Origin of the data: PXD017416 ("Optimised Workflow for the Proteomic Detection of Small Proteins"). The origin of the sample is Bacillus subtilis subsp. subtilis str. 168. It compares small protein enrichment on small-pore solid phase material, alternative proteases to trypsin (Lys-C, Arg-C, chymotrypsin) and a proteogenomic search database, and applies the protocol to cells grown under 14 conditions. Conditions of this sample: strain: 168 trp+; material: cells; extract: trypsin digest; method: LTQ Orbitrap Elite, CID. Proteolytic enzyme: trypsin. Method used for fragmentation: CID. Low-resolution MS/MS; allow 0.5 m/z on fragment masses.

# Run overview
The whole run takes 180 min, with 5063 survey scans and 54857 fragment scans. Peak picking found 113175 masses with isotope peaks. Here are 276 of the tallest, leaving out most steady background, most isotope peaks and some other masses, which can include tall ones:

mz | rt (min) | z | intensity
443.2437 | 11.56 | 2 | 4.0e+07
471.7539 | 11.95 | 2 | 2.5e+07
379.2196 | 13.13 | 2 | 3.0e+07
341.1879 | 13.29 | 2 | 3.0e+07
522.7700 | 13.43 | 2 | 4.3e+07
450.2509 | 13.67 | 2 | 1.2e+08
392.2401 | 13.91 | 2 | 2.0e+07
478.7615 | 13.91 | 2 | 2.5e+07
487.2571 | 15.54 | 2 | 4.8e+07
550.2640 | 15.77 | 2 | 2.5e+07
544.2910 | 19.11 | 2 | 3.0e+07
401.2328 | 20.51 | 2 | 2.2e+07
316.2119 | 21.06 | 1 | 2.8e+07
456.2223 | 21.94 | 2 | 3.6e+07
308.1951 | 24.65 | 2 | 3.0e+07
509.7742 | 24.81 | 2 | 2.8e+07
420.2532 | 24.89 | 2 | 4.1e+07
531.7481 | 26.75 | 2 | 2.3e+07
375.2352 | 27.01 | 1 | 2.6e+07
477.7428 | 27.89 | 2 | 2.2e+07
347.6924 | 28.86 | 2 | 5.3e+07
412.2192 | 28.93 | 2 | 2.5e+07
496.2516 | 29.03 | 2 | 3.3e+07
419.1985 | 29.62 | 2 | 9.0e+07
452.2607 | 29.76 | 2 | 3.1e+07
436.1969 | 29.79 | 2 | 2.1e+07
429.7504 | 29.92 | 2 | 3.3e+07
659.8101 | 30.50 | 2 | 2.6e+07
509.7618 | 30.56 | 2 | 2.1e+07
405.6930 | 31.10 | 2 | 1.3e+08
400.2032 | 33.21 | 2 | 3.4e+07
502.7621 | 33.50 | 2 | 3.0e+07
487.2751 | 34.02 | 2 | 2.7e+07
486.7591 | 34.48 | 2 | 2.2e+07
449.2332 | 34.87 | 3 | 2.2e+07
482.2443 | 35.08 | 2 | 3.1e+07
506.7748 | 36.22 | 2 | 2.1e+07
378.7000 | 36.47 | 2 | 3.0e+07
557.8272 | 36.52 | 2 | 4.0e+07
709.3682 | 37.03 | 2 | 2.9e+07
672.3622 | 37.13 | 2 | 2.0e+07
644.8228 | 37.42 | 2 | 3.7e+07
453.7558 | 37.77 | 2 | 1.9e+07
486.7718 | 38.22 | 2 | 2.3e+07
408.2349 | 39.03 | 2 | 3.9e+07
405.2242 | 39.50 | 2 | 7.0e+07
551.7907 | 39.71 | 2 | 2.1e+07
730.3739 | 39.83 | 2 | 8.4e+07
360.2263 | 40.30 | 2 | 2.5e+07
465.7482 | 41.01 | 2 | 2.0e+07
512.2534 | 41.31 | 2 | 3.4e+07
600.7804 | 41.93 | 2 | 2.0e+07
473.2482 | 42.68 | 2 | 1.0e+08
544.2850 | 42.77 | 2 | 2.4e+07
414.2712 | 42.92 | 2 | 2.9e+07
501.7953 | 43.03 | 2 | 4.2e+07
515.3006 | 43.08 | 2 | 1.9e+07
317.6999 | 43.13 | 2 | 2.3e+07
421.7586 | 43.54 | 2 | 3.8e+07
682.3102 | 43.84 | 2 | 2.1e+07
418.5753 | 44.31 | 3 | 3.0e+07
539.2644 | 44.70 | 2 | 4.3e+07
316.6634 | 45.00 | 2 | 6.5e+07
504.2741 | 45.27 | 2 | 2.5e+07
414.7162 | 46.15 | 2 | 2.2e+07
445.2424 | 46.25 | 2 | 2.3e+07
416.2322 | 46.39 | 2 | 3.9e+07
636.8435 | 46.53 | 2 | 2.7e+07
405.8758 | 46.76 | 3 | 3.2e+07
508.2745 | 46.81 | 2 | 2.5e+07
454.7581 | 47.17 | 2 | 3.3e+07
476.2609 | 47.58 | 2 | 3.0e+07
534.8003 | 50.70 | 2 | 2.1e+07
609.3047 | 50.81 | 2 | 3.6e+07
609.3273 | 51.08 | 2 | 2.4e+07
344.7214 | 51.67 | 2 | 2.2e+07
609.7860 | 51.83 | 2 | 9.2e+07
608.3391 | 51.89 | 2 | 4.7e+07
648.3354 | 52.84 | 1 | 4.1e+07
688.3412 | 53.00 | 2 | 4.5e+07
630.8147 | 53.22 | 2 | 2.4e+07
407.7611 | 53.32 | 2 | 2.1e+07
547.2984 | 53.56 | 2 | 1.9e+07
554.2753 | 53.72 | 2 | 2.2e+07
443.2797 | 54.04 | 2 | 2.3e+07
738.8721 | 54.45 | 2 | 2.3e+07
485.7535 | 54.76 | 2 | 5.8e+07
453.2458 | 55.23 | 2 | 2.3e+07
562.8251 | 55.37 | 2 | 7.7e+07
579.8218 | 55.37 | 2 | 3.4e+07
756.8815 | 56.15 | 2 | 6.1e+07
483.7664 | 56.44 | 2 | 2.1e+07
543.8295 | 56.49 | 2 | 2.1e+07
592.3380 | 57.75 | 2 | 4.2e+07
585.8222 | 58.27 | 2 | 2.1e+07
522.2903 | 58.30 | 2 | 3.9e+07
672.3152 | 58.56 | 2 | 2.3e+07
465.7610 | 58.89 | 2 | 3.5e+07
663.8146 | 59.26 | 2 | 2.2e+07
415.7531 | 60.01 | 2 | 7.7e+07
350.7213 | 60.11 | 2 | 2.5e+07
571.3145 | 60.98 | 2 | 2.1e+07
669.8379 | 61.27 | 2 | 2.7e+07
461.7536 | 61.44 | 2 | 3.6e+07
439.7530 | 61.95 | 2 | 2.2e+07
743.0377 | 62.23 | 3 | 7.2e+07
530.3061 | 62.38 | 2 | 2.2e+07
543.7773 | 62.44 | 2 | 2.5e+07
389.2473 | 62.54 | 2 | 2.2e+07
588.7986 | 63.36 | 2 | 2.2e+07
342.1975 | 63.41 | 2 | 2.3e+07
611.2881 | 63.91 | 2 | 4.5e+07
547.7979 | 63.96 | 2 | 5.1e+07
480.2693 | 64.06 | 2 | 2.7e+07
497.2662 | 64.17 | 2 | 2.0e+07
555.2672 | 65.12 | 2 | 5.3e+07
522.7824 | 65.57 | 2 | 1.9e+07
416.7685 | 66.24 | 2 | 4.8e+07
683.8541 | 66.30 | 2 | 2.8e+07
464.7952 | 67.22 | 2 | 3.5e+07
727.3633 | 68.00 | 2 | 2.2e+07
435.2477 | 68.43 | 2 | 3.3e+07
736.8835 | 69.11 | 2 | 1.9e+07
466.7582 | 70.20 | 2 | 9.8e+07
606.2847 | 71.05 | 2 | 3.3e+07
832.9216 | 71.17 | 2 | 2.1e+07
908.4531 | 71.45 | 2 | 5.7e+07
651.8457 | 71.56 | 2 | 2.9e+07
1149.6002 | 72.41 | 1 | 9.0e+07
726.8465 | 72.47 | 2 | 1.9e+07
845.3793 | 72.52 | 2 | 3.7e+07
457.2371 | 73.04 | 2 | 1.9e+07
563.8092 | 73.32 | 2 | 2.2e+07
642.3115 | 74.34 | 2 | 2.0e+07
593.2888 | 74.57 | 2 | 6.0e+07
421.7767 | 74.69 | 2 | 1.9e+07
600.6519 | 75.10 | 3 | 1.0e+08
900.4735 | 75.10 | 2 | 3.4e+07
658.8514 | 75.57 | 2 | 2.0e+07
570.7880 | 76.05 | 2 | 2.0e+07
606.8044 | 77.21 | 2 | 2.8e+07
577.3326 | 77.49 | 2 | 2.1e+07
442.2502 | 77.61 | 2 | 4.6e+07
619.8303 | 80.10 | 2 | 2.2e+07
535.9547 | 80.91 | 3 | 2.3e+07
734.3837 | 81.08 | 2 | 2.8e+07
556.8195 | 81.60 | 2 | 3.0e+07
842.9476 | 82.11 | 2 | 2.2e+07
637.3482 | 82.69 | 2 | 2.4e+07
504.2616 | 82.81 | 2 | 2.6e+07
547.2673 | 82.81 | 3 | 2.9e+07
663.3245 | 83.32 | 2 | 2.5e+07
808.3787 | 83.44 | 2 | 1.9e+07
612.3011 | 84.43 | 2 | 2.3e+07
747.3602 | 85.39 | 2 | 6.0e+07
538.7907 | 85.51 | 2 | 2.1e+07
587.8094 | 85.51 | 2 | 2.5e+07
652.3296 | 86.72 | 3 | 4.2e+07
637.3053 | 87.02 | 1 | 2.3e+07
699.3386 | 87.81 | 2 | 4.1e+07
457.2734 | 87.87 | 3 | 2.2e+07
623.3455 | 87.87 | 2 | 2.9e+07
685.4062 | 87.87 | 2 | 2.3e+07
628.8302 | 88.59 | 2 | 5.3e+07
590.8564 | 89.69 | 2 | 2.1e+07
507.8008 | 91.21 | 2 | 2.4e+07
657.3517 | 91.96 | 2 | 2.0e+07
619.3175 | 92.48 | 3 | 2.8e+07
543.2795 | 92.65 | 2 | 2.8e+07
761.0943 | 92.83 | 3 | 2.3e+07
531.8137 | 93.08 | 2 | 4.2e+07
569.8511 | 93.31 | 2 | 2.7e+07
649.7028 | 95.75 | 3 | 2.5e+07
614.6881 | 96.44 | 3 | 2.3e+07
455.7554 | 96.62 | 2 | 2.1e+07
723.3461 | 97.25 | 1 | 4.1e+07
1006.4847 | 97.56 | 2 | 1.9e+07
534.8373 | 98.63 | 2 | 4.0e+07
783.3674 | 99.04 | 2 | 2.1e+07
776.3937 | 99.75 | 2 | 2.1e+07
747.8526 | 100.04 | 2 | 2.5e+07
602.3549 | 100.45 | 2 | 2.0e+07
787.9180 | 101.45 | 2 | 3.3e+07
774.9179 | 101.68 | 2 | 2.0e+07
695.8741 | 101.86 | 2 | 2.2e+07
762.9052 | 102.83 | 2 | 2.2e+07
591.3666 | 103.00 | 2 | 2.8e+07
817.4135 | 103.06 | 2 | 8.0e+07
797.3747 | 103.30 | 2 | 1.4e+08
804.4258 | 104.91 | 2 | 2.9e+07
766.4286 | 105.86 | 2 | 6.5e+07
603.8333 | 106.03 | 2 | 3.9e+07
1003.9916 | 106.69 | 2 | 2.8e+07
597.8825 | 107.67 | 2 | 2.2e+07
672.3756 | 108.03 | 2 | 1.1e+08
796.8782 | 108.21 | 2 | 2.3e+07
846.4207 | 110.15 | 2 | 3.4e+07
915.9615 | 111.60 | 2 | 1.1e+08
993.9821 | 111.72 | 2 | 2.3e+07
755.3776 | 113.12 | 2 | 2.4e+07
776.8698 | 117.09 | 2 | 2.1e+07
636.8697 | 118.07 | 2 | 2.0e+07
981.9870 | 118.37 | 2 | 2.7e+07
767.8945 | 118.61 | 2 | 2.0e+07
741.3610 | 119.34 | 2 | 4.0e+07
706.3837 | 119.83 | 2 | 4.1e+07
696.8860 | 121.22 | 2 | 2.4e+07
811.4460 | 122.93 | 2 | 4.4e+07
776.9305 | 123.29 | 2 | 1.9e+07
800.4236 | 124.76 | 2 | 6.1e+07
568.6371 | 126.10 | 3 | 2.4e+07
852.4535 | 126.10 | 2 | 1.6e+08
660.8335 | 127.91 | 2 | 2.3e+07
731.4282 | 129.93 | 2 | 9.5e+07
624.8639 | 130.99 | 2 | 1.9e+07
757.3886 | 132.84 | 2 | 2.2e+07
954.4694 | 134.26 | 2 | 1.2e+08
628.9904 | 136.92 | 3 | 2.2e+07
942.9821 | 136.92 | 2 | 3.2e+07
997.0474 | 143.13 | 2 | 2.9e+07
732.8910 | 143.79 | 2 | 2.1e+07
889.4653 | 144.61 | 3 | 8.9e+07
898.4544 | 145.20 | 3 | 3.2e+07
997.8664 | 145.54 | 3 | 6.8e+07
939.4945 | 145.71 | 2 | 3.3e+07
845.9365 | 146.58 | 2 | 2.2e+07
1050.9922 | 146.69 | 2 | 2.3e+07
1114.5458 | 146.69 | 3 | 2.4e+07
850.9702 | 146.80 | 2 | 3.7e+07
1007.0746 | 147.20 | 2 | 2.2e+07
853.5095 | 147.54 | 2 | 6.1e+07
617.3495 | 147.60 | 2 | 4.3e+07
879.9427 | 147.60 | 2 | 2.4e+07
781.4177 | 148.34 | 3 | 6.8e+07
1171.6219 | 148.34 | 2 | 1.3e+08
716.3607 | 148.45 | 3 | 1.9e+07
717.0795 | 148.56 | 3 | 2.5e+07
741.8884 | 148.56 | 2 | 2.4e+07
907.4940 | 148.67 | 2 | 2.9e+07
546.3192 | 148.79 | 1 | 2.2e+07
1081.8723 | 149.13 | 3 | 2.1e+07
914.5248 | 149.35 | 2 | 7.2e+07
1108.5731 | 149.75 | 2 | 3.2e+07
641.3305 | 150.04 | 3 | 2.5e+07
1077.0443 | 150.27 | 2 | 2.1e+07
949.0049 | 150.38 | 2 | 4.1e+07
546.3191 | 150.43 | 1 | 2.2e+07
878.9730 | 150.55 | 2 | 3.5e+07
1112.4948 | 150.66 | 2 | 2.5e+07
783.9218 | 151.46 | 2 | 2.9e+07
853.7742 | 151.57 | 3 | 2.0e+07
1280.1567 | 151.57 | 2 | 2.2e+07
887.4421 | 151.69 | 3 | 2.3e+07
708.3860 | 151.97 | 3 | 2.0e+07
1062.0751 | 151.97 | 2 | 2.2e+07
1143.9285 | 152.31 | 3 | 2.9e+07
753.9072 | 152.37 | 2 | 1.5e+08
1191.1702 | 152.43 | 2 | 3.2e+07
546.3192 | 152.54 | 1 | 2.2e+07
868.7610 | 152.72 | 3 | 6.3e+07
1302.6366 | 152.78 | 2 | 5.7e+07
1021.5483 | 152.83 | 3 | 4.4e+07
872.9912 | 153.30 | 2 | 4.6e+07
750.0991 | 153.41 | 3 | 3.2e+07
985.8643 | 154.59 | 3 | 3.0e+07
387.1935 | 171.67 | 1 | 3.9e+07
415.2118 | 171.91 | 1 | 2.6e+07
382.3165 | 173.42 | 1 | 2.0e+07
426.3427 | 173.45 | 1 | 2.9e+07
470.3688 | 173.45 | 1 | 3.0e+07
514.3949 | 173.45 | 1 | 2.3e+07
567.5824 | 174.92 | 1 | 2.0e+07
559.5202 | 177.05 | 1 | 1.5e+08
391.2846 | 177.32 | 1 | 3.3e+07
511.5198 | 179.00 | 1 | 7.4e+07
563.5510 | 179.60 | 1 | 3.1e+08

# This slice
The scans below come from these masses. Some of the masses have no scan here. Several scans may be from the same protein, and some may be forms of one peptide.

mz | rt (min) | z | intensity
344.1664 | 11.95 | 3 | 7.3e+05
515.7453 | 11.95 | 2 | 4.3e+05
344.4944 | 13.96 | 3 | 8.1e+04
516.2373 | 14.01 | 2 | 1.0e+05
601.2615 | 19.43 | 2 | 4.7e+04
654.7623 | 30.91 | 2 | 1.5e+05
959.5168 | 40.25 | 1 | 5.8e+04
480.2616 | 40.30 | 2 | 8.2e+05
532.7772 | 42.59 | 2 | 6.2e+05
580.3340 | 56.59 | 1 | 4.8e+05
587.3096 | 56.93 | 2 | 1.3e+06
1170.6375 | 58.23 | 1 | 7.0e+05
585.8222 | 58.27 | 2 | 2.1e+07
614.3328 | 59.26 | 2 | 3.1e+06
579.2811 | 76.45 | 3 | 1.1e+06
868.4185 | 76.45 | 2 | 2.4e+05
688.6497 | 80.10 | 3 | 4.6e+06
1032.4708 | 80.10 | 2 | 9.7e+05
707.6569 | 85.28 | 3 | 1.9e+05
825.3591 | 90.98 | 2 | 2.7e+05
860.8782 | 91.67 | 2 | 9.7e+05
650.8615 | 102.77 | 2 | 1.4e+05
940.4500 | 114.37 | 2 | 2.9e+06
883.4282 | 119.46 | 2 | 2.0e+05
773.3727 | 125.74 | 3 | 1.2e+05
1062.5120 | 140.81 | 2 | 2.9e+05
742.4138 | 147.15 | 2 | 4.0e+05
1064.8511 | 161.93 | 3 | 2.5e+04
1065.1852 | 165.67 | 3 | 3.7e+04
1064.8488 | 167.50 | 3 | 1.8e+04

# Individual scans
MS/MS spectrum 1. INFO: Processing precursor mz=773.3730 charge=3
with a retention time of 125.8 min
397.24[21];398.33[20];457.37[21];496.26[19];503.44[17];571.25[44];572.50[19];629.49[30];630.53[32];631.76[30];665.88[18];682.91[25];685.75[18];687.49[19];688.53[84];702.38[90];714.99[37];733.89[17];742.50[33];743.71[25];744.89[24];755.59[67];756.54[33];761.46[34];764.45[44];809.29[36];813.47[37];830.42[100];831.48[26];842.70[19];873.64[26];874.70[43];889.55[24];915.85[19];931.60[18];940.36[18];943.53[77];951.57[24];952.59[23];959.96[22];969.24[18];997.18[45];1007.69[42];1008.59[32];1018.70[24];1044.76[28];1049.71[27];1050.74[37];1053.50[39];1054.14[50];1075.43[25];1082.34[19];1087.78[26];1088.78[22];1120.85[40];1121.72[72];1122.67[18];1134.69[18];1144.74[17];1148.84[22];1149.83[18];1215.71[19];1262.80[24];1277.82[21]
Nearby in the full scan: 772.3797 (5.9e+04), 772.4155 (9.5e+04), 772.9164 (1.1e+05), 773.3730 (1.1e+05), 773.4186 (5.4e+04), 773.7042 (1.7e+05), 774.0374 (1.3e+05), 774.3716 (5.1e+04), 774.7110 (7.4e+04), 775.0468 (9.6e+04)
Interpreted peaks: 457.37 y4, 571.25 y5, 702.38 y6, 830.42 y7, 943.53 y8, 503.44 b4, 1262.80 b11, 688.53 b12^2, 809.29 b14^2, 874.70 b15^2, 931.60 b16^2, 997.18 b17^2, 1053.50 b18^2, 1082.34 b19^2, 831.48 y7 13C
Assignment: FNLKPMDSEEAILQMNMLGH
Conf.: 99%

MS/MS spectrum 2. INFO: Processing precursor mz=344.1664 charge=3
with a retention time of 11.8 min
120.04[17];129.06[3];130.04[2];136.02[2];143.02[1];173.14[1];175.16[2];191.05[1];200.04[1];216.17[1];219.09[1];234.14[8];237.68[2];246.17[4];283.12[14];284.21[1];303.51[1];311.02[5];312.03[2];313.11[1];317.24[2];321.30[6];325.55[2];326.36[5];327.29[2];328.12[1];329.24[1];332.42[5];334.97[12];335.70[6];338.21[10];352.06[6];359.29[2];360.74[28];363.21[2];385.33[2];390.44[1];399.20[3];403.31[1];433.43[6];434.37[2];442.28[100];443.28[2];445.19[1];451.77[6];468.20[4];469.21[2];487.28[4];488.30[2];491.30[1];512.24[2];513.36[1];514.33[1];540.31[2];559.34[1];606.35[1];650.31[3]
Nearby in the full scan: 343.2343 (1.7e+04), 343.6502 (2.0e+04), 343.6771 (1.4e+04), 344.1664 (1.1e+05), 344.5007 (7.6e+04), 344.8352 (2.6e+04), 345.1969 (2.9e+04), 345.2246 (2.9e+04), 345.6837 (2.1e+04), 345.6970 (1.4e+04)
Interpreted peaks: 234.14 y2, 246.17 y4^2, 360.74 y6^2, 442.28 y7^2, 311.02 b2, 540.31 b4, 334.97 b5^2, 399.20 b6^2, 129.06 y1-18, 650.31 b5-18, 283.12 a2, 338.21 precursor-18^3, 120.04 immonium F
Assignment: FYNDKESK
Conf.: 99%

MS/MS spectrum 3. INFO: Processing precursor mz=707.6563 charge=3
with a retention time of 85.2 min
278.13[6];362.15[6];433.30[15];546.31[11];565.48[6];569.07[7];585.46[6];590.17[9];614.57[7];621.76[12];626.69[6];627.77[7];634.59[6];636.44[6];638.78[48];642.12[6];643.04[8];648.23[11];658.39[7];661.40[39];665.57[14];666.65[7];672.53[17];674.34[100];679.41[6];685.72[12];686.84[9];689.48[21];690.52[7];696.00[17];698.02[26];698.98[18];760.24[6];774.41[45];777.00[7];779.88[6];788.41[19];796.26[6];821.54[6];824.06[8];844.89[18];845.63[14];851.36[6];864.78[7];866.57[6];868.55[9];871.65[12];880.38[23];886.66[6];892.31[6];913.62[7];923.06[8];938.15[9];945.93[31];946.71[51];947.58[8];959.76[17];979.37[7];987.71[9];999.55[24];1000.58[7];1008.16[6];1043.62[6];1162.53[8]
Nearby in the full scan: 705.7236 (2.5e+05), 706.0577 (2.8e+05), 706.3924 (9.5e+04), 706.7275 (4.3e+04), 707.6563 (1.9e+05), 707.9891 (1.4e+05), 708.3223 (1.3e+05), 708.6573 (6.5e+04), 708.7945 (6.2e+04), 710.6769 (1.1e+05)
Interpreted peaks: 362.15 y3, 433.30 y4, 546.31 y5, 661.40 y6, 774.41 y7, 845.63 y8, 959.76 y9, 868.55 b7, 999.55 b8, 1162.53 b9, 638.78 b10^2, 674.34 b11^2, 788.41 b13^2, 844.89 b14^2, 880.38 b15^2, 851.36 b7-17, 665.57 b11-18^2, 871.65 b15-18^2, 1000.58 b8 13C
Assignment: (+57.02)-SEVHNEDMYNAIDLATNK
Conf.: 35%
Also possible: SEVH(+57.02)NEDMYNAIDLATNK (20%); SEVHNED(+57.02)MYNAIDLATNK (15%); SE(+57.02)VHNEDMYNAIDLATNK (5%); another sequence or form (25%)
The doubt is over which residue is modified.

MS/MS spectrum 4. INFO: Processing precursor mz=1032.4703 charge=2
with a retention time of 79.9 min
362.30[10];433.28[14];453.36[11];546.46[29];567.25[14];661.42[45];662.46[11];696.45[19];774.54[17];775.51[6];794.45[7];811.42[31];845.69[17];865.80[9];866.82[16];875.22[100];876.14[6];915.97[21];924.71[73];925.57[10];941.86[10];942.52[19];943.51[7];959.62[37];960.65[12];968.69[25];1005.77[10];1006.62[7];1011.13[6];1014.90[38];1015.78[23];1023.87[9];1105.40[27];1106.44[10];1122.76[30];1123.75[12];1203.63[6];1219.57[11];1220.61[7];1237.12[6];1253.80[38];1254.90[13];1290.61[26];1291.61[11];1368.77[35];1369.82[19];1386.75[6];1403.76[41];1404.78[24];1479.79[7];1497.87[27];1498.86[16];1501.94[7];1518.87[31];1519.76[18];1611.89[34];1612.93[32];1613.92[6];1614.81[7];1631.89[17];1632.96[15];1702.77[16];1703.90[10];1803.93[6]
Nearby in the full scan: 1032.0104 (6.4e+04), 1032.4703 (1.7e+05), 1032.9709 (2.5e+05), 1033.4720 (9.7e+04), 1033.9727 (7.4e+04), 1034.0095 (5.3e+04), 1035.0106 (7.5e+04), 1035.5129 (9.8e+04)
Interpreted peaks: 362.30 y3, 433.28 y4, 546.46 y5, 661.42 y6, 774.54 y7, 845.69 y8, 959.62 y9, 1122.76 y10, 1253.80 y11, 1368.77 y12, 1497.87 y13, 1611.89 y14, 875.22 y15^2, 924.71 y16^2, 453.36 b4, 567.25 b5, 696.45 b6, 811.42 b7, 942.52 b8, 1219.57 b10, 1290.61 b11, 1403.76 b12, 1518.87 b13, 1631.89 b14, 1702.77 b15, 1803.93 b16, 1479.79 y13-18, 794.45 b7-17, 1386.75 b12-17, 1023.87 precursor-18^2, 662.46 y6 13C, 775.51 y7 13C, 943.51 b8 13C, 960.65 y9 13C, 1123.75 y10 13C, 1220.61 b10 13C, 1254.90 y11 13C, 1291.61 b11 13C, 1369.82 y12 13C, 1404.78 b12 13C, 1498.86 y13 13C, 1519.76 b13 13C, 1612.93 y14 13C, 1632.96 b14 13C, 1703.90 b15 13C
Assignment: SEVHNEDMYNAIDLATNK
Conf.: 99%

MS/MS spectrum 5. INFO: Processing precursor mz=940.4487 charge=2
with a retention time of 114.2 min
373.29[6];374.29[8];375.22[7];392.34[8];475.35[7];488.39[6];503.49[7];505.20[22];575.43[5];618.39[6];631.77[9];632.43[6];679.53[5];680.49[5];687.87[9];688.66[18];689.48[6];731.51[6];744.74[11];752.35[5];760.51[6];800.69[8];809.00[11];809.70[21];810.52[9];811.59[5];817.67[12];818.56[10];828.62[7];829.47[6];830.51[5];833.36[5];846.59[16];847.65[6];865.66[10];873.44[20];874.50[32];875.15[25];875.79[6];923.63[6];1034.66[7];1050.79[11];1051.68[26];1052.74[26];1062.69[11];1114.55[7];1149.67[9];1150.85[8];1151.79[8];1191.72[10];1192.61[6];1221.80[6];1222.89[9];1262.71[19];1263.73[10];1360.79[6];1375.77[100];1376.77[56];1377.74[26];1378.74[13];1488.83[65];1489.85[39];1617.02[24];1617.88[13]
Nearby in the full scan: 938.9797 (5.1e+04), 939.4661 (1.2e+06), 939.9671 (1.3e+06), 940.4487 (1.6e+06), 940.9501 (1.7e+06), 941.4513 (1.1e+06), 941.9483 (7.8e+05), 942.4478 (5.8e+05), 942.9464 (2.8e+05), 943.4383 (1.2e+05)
Compared with scan 1, the neutral mass is about 438.21 Da lighter. Shared peaks include scan 1's b4, b11, b12^2, b14^2 and b15^2. Shifted by that mass: scan 1's y7 to 392.34 (y3 here).
Interpreted peaks: 392.34 y3, 618.39 y5, 689.48 y6, 1149.67 y10, 1377.74 y12, 503.49 b4, 731.51 b6, 846.59 b7, 1062.69 b9, 1191.72 b10, 1262.71 b11, 1375.77 b12, 688.66 b12^2, 1488.83 b13, 1617.02 b14, 809.00 b14^2, 874.50 b15^2, 374.29 y3-18, 488.39 y4-17, 1360.79 y12-17, 828.62 b7-18, 475.35 a4, 818.56 y7 or a7, 847.65 b7 13C, 1150.85 y10 13C, 1192.61 b10 13C, 1263.73 b11 13C, 1376.77 b12 13C, 1378.74 y12 13C, 1489.85 b13 13C, 1617.88 b14 13C
Assignment: FNLKPMDSEEAILQMN
Conf.: 99%

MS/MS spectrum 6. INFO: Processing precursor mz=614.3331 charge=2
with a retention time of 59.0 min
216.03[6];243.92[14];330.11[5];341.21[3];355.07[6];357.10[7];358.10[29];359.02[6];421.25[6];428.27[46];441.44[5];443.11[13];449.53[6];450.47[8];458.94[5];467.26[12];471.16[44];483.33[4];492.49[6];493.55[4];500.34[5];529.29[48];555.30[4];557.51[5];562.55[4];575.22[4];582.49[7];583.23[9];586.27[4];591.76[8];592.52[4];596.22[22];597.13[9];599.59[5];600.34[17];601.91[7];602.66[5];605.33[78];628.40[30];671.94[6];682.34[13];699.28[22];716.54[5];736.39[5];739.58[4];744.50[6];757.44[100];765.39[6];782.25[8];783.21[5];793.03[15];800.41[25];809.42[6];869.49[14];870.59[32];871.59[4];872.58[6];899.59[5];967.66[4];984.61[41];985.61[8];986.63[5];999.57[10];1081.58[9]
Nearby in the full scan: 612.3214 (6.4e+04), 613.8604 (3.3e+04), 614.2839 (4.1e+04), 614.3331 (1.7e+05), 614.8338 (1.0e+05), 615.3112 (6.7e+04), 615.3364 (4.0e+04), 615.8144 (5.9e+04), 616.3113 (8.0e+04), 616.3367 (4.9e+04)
Interpreted peaks: 428.27 y4, 529.29 y5, 628.40 y6, 757.44 y7, 870.59 y8, 984.61 y9, 557.51 y10^2, 243.92 b2, 358.10 b3, 471.16 b4, 600.34 b5, 699.28 b6, 800.41 b7, 1081.58 b10, 341.21 b3-17, 583.23 b5-17, 682.34 b6-17, 216.03 a2, 330.11 a3, 605.33 precursor-18^2, 359.02 b3 13C, 871.59 y8 13C, 985.61 y9 13C
Assignment: (+57.02)-GENIEVTPALK
Conf.: 55%
Also possible: GE(+57.02)NIEVTPALK (10%); another sequence or form (35%)
The doubt is over which residue is modified.

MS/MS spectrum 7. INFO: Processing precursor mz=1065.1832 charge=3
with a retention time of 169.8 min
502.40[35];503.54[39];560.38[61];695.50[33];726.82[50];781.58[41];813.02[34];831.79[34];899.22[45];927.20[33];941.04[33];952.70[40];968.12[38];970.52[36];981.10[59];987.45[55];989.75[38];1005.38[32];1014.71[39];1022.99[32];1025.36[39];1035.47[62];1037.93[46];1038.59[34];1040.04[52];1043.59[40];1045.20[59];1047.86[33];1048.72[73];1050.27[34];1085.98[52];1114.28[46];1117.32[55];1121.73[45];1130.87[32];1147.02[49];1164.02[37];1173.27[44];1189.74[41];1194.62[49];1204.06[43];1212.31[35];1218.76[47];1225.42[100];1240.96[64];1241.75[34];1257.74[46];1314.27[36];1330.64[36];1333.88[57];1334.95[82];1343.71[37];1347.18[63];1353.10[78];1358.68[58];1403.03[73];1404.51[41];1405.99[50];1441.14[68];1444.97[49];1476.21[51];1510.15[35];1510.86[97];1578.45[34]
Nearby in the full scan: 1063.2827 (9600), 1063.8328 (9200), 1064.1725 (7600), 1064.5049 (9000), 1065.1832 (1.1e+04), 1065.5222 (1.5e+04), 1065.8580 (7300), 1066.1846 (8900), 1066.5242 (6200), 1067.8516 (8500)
Interpreted peaks: 502.40 y4, 1218.76 y10, 1403.03 y26^2, 1005.38 b10, 1404.51 b26^2, 1510.15 b28^2, 987.45 y17^2 or b10-18
Assignment: YLLAN(+0.98)GLGSDTDIAVQDDIEEEESLDIVR
Conf.: 55%
Also possible: YLLANGLGSDTDIAVQ(+0.98)DDIEEEESLDIVR (15%); another sequence or form (30%)
The doubt is over which residue is modified.

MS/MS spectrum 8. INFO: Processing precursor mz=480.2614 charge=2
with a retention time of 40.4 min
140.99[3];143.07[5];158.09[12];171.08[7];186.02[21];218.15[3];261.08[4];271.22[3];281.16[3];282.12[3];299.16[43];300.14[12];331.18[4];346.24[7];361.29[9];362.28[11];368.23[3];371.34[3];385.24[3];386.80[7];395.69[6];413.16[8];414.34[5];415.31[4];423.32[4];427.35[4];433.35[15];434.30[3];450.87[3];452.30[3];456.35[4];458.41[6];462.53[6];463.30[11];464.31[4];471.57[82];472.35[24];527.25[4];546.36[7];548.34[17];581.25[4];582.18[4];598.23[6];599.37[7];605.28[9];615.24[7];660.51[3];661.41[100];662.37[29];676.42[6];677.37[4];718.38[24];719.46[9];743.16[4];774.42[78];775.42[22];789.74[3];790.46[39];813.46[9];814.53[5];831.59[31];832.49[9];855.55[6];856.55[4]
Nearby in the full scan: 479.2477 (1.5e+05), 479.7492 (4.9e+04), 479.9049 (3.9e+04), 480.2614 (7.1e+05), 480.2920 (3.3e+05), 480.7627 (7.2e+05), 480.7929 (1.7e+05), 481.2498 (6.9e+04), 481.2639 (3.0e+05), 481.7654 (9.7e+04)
Compared with scan 4, the neutral mass is about 1104.42 Da lighter. The peaks in common include that scan's y3, y4, y5, y6 and y7. Shifted by that mass: scan 4's b11 to 186.02 (b2 here), b12 to 299.16 (b3 here), b14 to 527.25 (b5 here), b15 to 598.23 (b6 here).
Interpreted peaks: 261.08 y2, 362.28 y3, 433.35 y4, 546.36 y5, 661.41 y6, 774.42 y7, 186.02 b2, 299.16 b3, 527.25 b5, 598.23 b6, 813.46 b8, 281.16 b3-18, 581.25 b6-17, 158.09 a2, 271.22 a3, 471.57 precursor-18^2, 434.30 y4 13C, 662.37 y6 13C, 775.42 y7 13C, 814.53 b8 13C
Assignment: NAIDLATNK
Conf.: 99%

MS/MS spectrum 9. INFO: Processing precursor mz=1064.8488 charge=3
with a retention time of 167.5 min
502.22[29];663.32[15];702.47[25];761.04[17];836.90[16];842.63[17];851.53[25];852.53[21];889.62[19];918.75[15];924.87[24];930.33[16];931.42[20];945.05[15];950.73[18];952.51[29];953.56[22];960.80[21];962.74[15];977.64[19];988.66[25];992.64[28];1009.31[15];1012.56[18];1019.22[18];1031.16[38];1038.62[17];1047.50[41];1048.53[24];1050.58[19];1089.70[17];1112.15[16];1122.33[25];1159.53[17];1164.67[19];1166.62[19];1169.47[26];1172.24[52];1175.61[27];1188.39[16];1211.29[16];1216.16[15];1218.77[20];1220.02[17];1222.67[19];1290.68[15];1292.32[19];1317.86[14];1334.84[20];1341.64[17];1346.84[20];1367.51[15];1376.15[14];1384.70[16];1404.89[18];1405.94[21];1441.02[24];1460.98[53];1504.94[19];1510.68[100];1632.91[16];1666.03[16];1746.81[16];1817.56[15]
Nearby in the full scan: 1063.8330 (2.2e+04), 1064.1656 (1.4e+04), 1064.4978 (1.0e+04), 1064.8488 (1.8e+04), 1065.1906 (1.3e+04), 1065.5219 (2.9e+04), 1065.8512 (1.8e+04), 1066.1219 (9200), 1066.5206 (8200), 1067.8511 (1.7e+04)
Interpreted peaks: 502.22 y4, 702.47 y6, 960.80 y8, 1089.70 y9, 1218.77 y10, 889.62 b9, 1404.89 b14, 1746.81 b17, 931.42 b18^2
Assignment: YLLANGLGSDTDIAVQDDIEEEESLDIVR
Conf.: 70%
Also possible: another sequence or form (30%)

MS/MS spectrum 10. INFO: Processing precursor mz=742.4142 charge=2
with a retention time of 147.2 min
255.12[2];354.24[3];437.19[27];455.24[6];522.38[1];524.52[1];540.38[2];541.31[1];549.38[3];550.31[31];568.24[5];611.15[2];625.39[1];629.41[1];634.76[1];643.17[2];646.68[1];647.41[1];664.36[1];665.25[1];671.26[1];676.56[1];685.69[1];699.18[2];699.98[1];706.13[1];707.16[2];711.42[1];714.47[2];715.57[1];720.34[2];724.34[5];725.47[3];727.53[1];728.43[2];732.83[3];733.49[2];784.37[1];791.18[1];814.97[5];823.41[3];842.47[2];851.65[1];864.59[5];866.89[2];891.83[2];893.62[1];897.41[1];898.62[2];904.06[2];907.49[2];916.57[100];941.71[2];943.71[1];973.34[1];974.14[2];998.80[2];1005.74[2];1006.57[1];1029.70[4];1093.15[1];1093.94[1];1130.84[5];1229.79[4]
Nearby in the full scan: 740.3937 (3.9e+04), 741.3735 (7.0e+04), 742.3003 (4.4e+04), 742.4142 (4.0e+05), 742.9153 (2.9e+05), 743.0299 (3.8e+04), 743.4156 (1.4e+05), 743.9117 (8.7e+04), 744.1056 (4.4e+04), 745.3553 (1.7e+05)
Interpreted peaks: 916.57 y8, 1029.70 y9, 1130.84 y10, 1229.79 y11, 354.24 b3, 455.24 b4, 568.24 b5, 437.19 b4-18, 550.31 b5-18
Assignment: (+26.02)-VEVTIPMTDLALR
Conf.: 85%
Also possible: another sequence or form (15%)

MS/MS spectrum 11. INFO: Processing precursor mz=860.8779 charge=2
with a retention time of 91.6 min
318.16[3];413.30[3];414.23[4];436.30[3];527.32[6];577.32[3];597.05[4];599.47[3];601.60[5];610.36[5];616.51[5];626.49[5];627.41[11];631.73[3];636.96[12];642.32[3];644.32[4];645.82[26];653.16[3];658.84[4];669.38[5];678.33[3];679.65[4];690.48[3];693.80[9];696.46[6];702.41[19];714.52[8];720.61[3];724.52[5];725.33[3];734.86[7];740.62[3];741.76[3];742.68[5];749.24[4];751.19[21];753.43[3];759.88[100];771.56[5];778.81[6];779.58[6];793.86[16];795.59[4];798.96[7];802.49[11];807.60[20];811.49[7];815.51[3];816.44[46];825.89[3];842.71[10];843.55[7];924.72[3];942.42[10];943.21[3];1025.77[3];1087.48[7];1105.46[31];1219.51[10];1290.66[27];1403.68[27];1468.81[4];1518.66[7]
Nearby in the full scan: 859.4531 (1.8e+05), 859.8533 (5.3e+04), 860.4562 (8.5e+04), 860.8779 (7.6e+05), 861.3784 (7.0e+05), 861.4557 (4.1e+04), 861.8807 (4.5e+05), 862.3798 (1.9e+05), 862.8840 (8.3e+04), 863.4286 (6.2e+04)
Relative to scan 4, this peptide measures about 343.18 Da lighter. Recurring here: that scan's b6, b7, b8, b10, b11, b12 and b13. Shifted by that mass: that scan's y6 to 318.16 (y3 here), y9 to 616.51 (y6 here), y10 to 779.58 (y7 here).
Interpreted peaks: 318.16 y3, 616.51 y6, 779.58 y7, 696.46 b6, 811.49 b7, 942.42 b8, 1105.46 b9, 1219.51 b10, 1290.66 b11, 645.82 b11^2, 1403.68 b12, 702.41 b12^2, 1518.66 b13, 759.88 b13^2, 816.44 b14^2, 413.30 y4-18, 678.33 b6-18, 1087.48 b9-18, 636.96 b11-18^2, 807.60 b14-18^2
Assignment: SEVHNEDMYNAIDLA
Conf.: 99%

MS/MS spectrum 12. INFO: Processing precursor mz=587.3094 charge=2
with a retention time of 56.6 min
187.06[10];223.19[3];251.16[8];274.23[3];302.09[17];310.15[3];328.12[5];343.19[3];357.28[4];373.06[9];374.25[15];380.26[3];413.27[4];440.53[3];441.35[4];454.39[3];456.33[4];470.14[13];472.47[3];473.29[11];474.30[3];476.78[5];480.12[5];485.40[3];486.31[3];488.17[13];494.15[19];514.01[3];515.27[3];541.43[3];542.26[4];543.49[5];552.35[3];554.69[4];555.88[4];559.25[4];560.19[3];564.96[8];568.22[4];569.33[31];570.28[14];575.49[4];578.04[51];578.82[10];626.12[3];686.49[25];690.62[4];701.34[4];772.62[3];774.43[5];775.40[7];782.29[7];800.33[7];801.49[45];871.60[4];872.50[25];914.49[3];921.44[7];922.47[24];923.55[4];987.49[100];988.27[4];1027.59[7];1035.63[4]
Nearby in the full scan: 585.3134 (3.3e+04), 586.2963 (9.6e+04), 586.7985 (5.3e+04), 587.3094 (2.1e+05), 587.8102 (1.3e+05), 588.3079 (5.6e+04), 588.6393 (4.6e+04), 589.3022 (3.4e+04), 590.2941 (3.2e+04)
Interpreted peaks: 374.25 y3, 473.29 y4, 686.49 y6, 801.49 y7, 872.50 y8, 987.49 y9, 494.15 y9^2, 187.06 b2, 302.09 b3, 373.06 b4, 488.17 b5, 701.34 b7, 800.33 b8, 914.49 b9, 1027.59 b10, 357.28 y3-17, 456.33 y4-17, 470.14 b5-18, 782.29 b8-18, 559.25 a6, 569.33 b6-18 or y5-18, 578.04 precursor-18^2, 474.30 y4 13C
Assignment: SVDADVNVNLK
Conf.: 99%

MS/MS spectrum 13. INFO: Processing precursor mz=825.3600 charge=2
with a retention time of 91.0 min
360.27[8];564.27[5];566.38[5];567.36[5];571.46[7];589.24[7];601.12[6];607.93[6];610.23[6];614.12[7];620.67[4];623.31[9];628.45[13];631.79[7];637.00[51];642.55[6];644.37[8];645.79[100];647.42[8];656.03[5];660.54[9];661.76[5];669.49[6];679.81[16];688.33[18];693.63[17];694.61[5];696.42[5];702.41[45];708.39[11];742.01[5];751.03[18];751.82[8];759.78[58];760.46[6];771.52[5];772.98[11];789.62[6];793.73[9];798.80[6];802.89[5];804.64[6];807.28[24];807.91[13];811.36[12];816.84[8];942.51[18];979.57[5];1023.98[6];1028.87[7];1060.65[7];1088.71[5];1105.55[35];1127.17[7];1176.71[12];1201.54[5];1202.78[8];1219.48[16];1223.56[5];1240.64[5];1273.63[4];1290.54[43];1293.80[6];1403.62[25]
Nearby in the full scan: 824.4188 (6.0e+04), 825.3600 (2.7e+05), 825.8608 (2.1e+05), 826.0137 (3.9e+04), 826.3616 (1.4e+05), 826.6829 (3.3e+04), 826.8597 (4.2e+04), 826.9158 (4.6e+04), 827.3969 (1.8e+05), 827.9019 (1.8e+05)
Against scan 11, this peptide measures about 71.04 Da lighter. Shared peaks include scan 11's b8, b9, b10, b11, b11^2, b12, b12^2 and b13^2. Shifted by that mass: that scan's y7 to 708.39 (y6 here).
Interpreted peaks: 360.27 y3, 708.39 y6, 696.42 b6, 811.36 b7, 942.51 b8, 1105.55 b9, 1219.48 b10, 1290.54 b11, 645.79 b11^2, 1403.62 b12, 702.41 b12^2, 759.78 b13^2, 772.98 y13-18^2, 1201.54 b10-18, 1273.63 b11-17, 637.00 b11-18^2
Assignment: SEVHNEDMYNAIDL
Conf.: 99%

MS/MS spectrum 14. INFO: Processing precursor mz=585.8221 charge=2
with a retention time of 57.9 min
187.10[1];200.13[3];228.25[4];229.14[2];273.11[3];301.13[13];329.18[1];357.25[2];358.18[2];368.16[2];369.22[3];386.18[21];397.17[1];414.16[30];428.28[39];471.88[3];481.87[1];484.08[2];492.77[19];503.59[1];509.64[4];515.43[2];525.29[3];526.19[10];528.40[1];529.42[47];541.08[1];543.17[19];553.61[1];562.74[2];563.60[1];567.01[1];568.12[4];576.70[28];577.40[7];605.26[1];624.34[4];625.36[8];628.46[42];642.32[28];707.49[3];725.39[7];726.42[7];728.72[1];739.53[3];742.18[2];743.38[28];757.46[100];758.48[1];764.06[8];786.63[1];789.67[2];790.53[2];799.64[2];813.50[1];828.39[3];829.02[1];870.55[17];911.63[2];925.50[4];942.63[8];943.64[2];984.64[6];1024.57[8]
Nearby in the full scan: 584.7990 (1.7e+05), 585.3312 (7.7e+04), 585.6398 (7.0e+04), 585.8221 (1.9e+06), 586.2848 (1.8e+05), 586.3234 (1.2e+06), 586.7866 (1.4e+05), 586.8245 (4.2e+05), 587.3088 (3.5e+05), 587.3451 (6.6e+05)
Interpreted peaks: 428.28 y4, 529.42 y5, 628.46 y6, 757.46 y7, 870.55 y8, 984.64 y9, 492.77 y9^2, 301.13 b3, 414.16 b4, 543.17 b5, 642.32 b6, 743.38 b7, 911.63 b9, 1024.57 b10, 739.53 y7-18, 525.29 b5-18, 526.19 b5-17, 624.34 b6-18, 625.36 b6-17, 725.39 b7-18, 273.11 a3, 386.18 a4, 576.70 precursor-18^2, 758.48 y7 13C
Assignment: GENIEVTPALK
Conf.: 99%

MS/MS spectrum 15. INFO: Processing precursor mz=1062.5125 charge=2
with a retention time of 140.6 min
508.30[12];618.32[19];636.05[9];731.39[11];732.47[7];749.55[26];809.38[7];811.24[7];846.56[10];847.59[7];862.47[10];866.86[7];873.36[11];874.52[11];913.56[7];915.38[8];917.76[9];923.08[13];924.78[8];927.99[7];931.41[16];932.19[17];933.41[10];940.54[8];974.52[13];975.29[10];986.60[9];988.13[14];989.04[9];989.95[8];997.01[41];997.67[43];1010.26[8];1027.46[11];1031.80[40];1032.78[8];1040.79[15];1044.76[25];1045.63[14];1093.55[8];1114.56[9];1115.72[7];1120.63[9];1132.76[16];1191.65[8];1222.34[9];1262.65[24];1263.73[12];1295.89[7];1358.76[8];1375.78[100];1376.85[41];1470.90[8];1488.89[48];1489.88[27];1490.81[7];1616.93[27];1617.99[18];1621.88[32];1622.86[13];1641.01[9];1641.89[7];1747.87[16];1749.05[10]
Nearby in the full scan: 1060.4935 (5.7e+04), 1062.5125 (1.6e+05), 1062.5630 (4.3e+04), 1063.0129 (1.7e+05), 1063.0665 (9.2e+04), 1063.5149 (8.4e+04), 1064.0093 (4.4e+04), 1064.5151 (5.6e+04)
Relative to scan 1, this peptide measures about 194.09 Da lighter. Recurring here: scan 1's b11 and b17^2. Shifted by that mass: that scan's y6 to 508.30 (y4 here), y8 to 749.55 (y6 here).
Interpreted peaks: 508.30 y4, 749.55 y6, 862.47 y7, 1621.88 y14, 932.19 y16^2, 846.56 b7, 1262.65 b11, 1375.78 b12, 1488.89 b13, 1616.93 b14, 1747.87 b15, 997.01 b17^2, 618.32 y5-18, 1358.76 b12-17, 1470.90 b13-18, 731.39 b6 or y6-18, 1191.65 y10 or b10, 1263.73 b11 13C, 1376.85 b12 13C, 1489.88 b13 13C, 1617.99 b14 13C, 1622.86 y14 13C, 1749.05 b15 13C
Assignment: FNLKPMDSEEAILQMNML
Conf.: 99%

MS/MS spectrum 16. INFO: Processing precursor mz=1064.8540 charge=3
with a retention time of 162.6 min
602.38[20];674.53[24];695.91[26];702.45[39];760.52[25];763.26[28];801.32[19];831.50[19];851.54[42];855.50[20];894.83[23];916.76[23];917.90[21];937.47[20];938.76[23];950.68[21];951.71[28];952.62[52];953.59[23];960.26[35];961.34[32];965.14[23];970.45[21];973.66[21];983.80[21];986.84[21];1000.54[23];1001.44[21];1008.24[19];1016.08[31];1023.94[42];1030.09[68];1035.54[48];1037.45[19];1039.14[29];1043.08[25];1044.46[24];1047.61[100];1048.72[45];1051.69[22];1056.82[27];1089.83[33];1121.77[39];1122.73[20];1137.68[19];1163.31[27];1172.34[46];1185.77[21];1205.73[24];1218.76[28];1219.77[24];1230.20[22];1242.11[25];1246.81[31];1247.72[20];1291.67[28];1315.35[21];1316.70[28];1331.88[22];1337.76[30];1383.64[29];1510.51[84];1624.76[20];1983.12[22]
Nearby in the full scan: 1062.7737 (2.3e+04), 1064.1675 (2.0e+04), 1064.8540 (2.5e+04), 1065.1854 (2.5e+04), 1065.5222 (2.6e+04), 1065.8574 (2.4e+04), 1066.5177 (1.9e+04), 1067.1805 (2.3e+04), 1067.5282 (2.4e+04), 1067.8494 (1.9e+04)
Interpreted peaks: 702.45 y6, 831.50 y7, 960.26 y8, 1089.83 y9, 1218.76 y10, 1331.88 y11, 894.83 y15^2, 1044.46 y18^2, 1316.70 b13-17, 1219.77 y10 13C
Assignment: YLLANGLGSDTDIAVQDDIEEEESLDIVR
Conf.: 90%

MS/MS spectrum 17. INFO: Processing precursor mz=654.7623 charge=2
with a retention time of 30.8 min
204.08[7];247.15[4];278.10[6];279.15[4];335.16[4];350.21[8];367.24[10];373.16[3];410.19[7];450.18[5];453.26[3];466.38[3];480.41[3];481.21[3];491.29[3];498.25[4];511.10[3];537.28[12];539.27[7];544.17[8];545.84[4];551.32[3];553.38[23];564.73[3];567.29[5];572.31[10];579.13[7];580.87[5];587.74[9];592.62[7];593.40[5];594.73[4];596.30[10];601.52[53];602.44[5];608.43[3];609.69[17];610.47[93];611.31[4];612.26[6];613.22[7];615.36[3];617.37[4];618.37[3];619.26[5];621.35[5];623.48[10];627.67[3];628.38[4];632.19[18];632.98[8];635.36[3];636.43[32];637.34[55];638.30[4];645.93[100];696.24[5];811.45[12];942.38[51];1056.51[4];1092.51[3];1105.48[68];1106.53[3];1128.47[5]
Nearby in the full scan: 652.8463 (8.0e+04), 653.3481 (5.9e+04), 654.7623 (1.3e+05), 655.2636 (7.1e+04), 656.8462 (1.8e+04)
Compared with scan 13, the neutral mass is about 341.20 Da lighter. Shared peaks include scan 13's b6, b7, b8 and b9. Moved by the same mass: scan 13's y6 to 367.24 (y3 here).
Interpreted peaks: 204.08 y2, 367.24 y3, 498.25 y4, 613.22 y5, 1092.51 y9, 453.26 b4, 567.29 b5, 696.24 b6, 811.45 b7, 942.38 b8, 1105.48 b9, 553.38 b9^2, 610.47 b10^2, 350.21 y3-17, 481.21 y4-17, 596.30 y5-17, 539.27 a5, 645.93 precursor-18^2, 1106.53 b9 13C
Assignment: SEVHNEDMYNA
Conf.: 99%

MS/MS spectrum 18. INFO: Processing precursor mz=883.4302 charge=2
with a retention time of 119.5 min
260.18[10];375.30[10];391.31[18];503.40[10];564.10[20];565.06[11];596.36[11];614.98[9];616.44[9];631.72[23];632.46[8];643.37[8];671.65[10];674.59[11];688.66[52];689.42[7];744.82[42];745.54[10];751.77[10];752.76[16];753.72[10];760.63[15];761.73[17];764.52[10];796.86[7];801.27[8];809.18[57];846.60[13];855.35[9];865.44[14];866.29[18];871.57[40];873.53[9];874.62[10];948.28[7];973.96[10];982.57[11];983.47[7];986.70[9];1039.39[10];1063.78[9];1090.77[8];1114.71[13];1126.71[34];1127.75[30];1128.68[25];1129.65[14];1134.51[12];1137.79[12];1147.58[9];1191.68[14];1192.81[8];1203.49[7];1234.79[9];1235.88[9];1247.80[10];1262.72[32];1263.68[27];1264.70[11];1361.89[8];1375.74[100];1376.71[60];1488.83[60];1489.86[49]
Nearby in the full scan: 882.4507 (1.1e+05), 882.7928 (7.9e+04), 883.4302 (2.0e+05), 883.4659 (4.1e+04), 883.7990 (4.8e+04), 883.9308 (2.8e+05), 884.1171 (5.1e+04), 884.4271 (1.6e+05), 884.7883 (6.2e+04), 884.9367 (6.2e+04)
Against scan 5, the neutral mass is about 114.04 Da lighter. The peaks in common include scan 5's b4, b7, b10, b11, b12, b12^2, b13 and b14^2. Moved by the same mass: scan 5's y12 to 1263.68 (y11 here).
Interpreted peaks: 391.31 y3, 1263.68 y11, 375.30 b3, 503.40 b4, 846.60 b7, 1191.68 b10, 596.36 b10^2, 1262.72 b11, 1375.74 b12, 688.66 b12^2, 1488.83 b13, 809.18 b14^2, 260.18 y2-18, 874.62 precursor-18^2, 1192.81 b10 13C, 1264.70 y11 13C, 1376.71 b12 13C, 1489.86 b13 13C
Assignment: FNLKPMDSEEAILQM
Conf.: 99%

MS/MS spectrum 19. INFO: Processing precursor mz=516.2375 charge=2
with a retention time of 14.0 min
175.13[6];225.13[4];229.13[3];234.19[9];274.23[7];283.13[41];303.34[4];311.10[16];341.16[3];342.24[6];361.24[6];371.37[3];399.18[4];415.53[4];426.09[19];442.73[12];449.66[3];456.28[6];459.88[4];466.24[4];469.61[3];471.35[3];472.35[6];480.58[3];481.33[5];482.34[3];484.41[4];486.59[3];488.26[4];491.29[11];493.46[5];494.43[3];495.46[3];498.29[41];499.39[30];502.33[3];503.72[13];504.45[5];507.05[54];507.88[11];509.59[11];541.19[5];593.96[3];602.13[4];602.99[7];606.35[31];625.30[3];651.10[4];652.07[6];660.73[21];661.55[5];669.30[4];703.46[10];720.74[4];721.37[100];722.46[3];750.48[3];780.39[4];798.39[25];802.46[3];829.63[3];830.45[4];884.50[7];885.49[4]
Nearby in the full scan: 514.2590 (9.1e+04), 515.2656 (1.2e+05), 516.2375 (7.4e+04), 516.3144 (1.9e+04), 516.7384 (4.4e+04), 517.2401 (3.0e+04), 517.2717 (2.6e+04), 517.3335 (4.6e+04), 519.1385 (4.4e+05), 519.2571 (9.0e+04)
Compared with scan 2, the neutral mass is about 0.98 Da heavier. Recurring here: scan 2's b2, y2 and y7^2.
Interpreted peaks: 234.19 y2, 491.29 y4, 606.35 y5, 721.37 y6, 884.50 y7, 442.73 y7^2, 311.10 b2, 426.09 b3, 541.19 b4, 669.30 b5, 798.39 b6, 780.39 b6-18, 283.13 a2, 507.05 precursor-18^2, 722.46 y6 13C
Assignment: FYN(+0.98)DKESK
Conf.: 99%

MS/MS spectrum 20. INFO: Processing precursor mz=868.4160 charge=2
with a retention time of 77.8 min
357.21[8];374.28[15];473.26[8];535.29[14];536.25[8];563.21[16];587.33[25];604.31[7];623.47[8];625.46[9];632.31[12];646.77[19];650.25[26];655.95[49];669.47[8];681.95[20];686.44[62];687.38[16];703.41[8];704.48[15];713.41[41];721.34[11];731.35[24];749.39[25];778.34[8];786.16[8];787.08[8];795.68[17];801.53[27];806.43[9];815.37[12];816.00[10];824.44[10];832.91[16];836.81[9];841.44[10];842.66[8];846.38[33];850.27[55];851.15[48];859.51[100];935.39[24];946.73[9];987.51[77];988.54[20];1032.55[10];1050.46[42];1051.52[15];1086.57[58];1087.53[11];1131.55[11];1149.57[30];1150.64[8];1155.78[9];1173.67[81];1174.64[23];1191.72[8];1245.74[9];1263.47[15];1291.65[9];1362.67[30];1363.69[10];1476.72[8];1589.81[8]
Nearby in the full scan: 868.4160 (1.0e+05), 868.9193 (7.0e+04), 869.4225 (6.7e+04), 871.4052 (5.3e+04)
Relative to scan 12, the neutral mass is about 562.21 Da heavier. Shared peaks include that scan's y3, y4, y6, y7 and y9. Moved by the same mass: that scan's b2 to 749.39 (b6 here), b4 to 935.39 (b8 here), b5 to 1050.46 (b9 here), b7 to 1263.47 (b11 here), b8 to 1362.67 (b12 here).
Interpreted peaks: 374.28 y3, 473.26 y4, 587.33 y5, 686.44 y6, 801.53 y7, 987.51 y9, 1086.57 y10, 1173.67 y11, 655.95 y12^2, 713.41 y13^2, 787.08 y14^2, 563.21 b4, 650.25 b5, 749.39 b6, 935.39 b8, 1050.46 b9, 1149.57 b10, 1263.47 b11, 1362.67 b12, 681.95 b12^2, 1476.72 b13, 1589.81 b14, 357.21 y3-17, 669.47 y6-17, 704.48 y13-18^2, 632.31 b5-18, 731.35 b6-18, 846.38 b7-18, 1131.55 b10-18, 535.29 a4, 721.34 a6, 859.51 precursor-18^2, 687.38 y6 13C, 988.54 y9 13C, 1051.52 b9 13C, 1087.53 y10 13C, 1150.64 b10 13C, 1174.64 y11 13C, 1363.69 b12 13C
Assignment: YFDHSVDADVNVNLK
Conf.: 99%

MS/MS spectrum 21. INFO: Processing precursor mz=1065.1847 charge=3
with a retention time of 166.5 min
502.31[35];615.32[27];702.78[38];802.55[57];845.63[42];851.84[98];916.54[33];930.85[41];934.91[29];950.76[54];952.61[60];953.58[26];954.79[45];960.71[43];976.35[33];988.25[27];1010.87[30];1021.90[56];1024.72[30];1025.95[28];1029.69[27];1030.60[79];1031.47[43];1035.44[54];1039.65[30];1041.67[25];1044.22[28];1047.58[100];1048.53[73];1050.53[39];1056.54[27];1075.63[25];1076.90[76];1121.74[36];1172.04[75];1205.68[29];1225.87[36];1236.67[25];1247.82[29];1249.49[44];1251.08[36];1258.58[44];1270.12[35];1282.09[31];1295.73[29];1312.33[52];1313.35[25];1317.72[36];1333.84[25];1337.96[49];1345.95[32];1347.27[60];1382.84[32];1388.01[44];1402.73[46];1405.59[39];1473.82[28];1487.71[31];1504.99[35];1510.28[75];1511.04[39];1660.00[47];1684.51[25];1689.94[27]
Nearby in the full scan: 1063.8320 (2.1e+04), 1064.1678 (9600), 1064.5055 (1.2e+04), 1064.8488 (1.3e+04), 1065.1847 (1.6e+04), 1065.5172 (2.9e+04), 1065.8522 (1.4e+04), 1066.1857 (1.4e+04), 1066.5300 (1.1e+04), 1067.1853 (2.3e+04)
Interpreted peaks: 502.31 y4, 615.32 y5, 960.71 y8, 1689.94 y14, 845.63 y14^2, 930.85 y16^2, 1402.73 y26^2, 1405.59 b14, 1510.28 b28^2, 988.25 b19^2 or b10-17, 1044.22 b20-18^2 or y18^2
Assignment: YLLAN(+0.98)GLGSDTDIAVQDDIEEEESLDIVR
Conf.: 75%
Also possible: another sequence or form (25%)

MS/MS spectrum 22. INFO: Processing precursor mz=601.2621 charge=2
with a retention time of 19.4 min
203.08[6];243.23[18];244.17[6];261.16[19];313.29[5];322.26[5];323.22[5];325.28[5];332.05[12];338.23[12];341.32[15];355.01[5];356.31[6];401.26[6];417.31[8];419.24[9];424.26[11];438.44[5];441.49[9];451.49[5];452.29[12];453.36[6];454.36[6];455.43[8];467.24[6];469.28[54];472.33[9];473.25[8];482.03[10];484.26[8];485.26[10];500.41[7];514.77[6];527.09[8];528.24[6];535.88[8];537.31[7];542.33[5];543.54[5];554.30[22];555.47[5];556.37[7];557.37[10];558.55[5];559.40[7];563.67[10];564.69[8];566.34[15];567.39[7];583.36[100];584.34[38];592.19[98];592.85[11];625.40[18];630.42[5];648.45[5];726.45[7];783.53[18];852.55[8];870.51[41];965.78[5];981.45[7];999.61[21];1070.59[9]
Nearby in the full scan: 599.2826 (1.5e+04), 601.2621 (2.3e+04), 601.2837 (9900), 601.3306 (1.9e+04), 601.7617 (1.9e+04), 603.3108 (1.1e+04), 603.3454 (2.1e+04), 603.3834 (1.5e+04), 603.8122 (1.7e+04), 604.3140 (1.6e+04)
Interpreted peaks: 338.23 y2, 467.24 y3, 554.30 y4, 625.40 y5, 313.29 y5^2, 726.45 y6, 783.53 y7, 870.51 y8, 999.61 y9, 500.41 y9^2, 1070.59 y10, 535.88 y10^2, 203.08 b2, 419.24 b4, 648.45 b7, 537.31 y4-17, 852.55 y8-18, 981.45 y9-18, 401.26 b4-18, 559.40 b6-18, 630.42 b7-18, 592.19 precursor-18^2, 555.47 y4 13C
Assignment: MAESGTASEYR
Conf.: 99%

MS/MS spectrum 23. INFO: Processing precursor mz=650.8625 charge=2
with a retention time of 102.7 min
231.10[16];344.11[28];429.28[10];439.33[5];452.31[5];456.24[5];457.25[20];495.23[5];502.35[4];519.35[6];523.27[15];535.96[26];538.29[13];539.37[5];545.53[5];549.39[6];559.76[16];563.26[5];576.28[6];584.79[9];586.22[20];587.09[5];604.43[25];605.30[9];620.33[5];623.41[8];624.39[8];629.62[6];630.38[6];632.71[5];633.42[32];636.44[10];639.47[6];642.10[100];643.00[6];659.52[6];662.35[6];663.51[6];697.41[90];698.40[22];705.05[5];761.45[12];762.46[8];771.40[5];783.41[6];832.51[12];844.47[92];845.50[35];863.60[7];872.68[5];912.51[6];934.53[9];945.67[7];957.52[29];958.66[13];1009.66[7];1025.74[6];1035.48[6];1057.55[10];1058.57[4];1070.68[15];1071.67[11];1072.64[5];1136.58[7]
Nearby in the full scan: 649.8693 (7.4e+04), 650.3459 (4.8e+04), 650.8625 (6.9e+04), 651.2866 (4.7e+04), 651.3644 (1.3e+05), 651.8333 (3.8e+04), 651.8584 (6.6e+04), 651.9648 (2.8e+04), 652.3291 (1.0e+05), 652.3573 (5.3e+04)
Interpreted peaks: 697.41 y6, 844.47 y7, 957.52 y8, 1070.68 y9, 535.96 y9^2, 231.10 b2, 344.11 b3, 457.25 b4, 604.43 b5, 1057.55 b9, 439.33 b4-18, 1136.58 b10-18, 429.28 a4, 642.10 precursor-18^2, 605.30 b5 13C, 698.40 y6 13C, 845.50 y7 13C, 958.66 y8 13C, 1058.57 b9 13C, 1071.67 y9 13C
Assignment: TELLFPLNEPK
Conf.: 99%

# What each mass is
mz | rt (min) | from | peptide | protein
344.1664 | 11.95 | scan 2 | FYNDKESK | yvyD
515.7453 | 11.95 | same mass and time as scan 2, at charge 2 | FYNDKESK | yvyD
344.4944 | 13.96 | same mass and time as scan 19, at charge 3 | FYN(+0.98)DKESK | yvyD
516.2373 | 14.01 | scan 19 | FYN(+0.98)DKESK | yvyD
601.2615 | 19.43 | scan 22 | MAESGTASEYR | addB
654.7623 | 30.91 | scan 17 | SEVHNEDMYNA | yvyD
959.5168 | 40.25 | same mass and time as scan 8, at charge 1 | NAIDLATNK | yvyD
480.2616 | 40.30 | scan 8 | NAIDLATNK | yvyD
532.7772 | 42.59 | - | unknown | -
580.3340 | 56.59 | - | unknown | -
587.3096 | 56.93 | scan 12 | SVDADVNVNLK | yvyD
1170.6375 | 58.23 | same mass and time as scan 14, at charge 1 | GENIEVTPALK | yvyD
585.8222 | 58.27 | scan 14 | GENIEVTPALK | yvyD
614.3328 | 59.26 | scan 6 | (+57.02)-GENIEVTPALK (uncertain) | yvyD, if the peptide is right
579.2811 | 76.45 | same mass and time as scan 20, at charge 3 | YFDHSVDADVNVNLK | yvyD
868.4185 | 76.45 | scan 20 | YFDHSVDADVNVNLK | yvyD
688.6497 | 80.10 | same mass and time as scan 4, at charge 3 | SEVHNEDMYNAIDLATNK | yvyD
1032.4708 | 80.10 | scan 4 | SEVHNEDMYNAIDLATNK | yvyD
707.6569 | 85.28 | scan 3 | (+57.02)-SEVHNEDMYNAIDLATNK (only a guess) | yvyD, if the peptide is right
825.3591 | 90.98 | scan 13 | SEVHNEDMYNAIDL | yvyD
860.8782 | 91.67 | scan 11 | SEVHNEDMYNAIDLA | yvyD
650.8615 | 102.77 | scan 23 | TELLFPLNEPK | addB
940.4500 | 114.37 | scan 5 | FNLKPMDSEEAILQMN | yvyD
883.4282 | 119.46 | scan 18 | FNLKPMDSEEAILQM | yvyD
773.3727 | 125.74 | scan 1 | FNLKPMDSEEAILQMNMLGH | yvyD
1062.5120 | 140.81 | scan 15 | FNLKPMDSEEAILQMNML | yvyD
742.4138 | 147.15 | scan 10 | (+26.02)-VEVTIPMTDLALR | yvyD
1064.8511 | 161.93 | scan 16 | YLLANGLGSDTDIAVQDDIEEEESLDIVR | yvyD
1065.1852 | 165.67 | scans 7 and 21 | YLLAN(+0.98)GLGSDTDIAVQDDIEEEESLDIVR (uncertain) | yvyD, if the peptide is right
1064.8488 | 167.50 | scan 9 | YLLANGLGSDTDIAVQDDIEEEESLDIVR (uncertain) | yvyD, if the peptide is right

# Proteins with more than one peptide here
- Scans 1, 2, 4, 5, 8, 10, 11, 12, 13, 14, 15, 16, 17, 18, 19 and 20: 15 peptides of Ribosome hibernation promotion factor (yvyD, P28368). These scans cover residues 7-17, 30-83, 107-135 and 139-158 of its 189 residues. Scans 3, 6, 7, 9 and 21 may belong here too.
- Scans 22 and 23: 2 peptides of ATP-dependent helicase/deoxyribonuclease subunit B (addB, P23477). These scans cover residues 143-153 and 409-419 of its 1166 residues.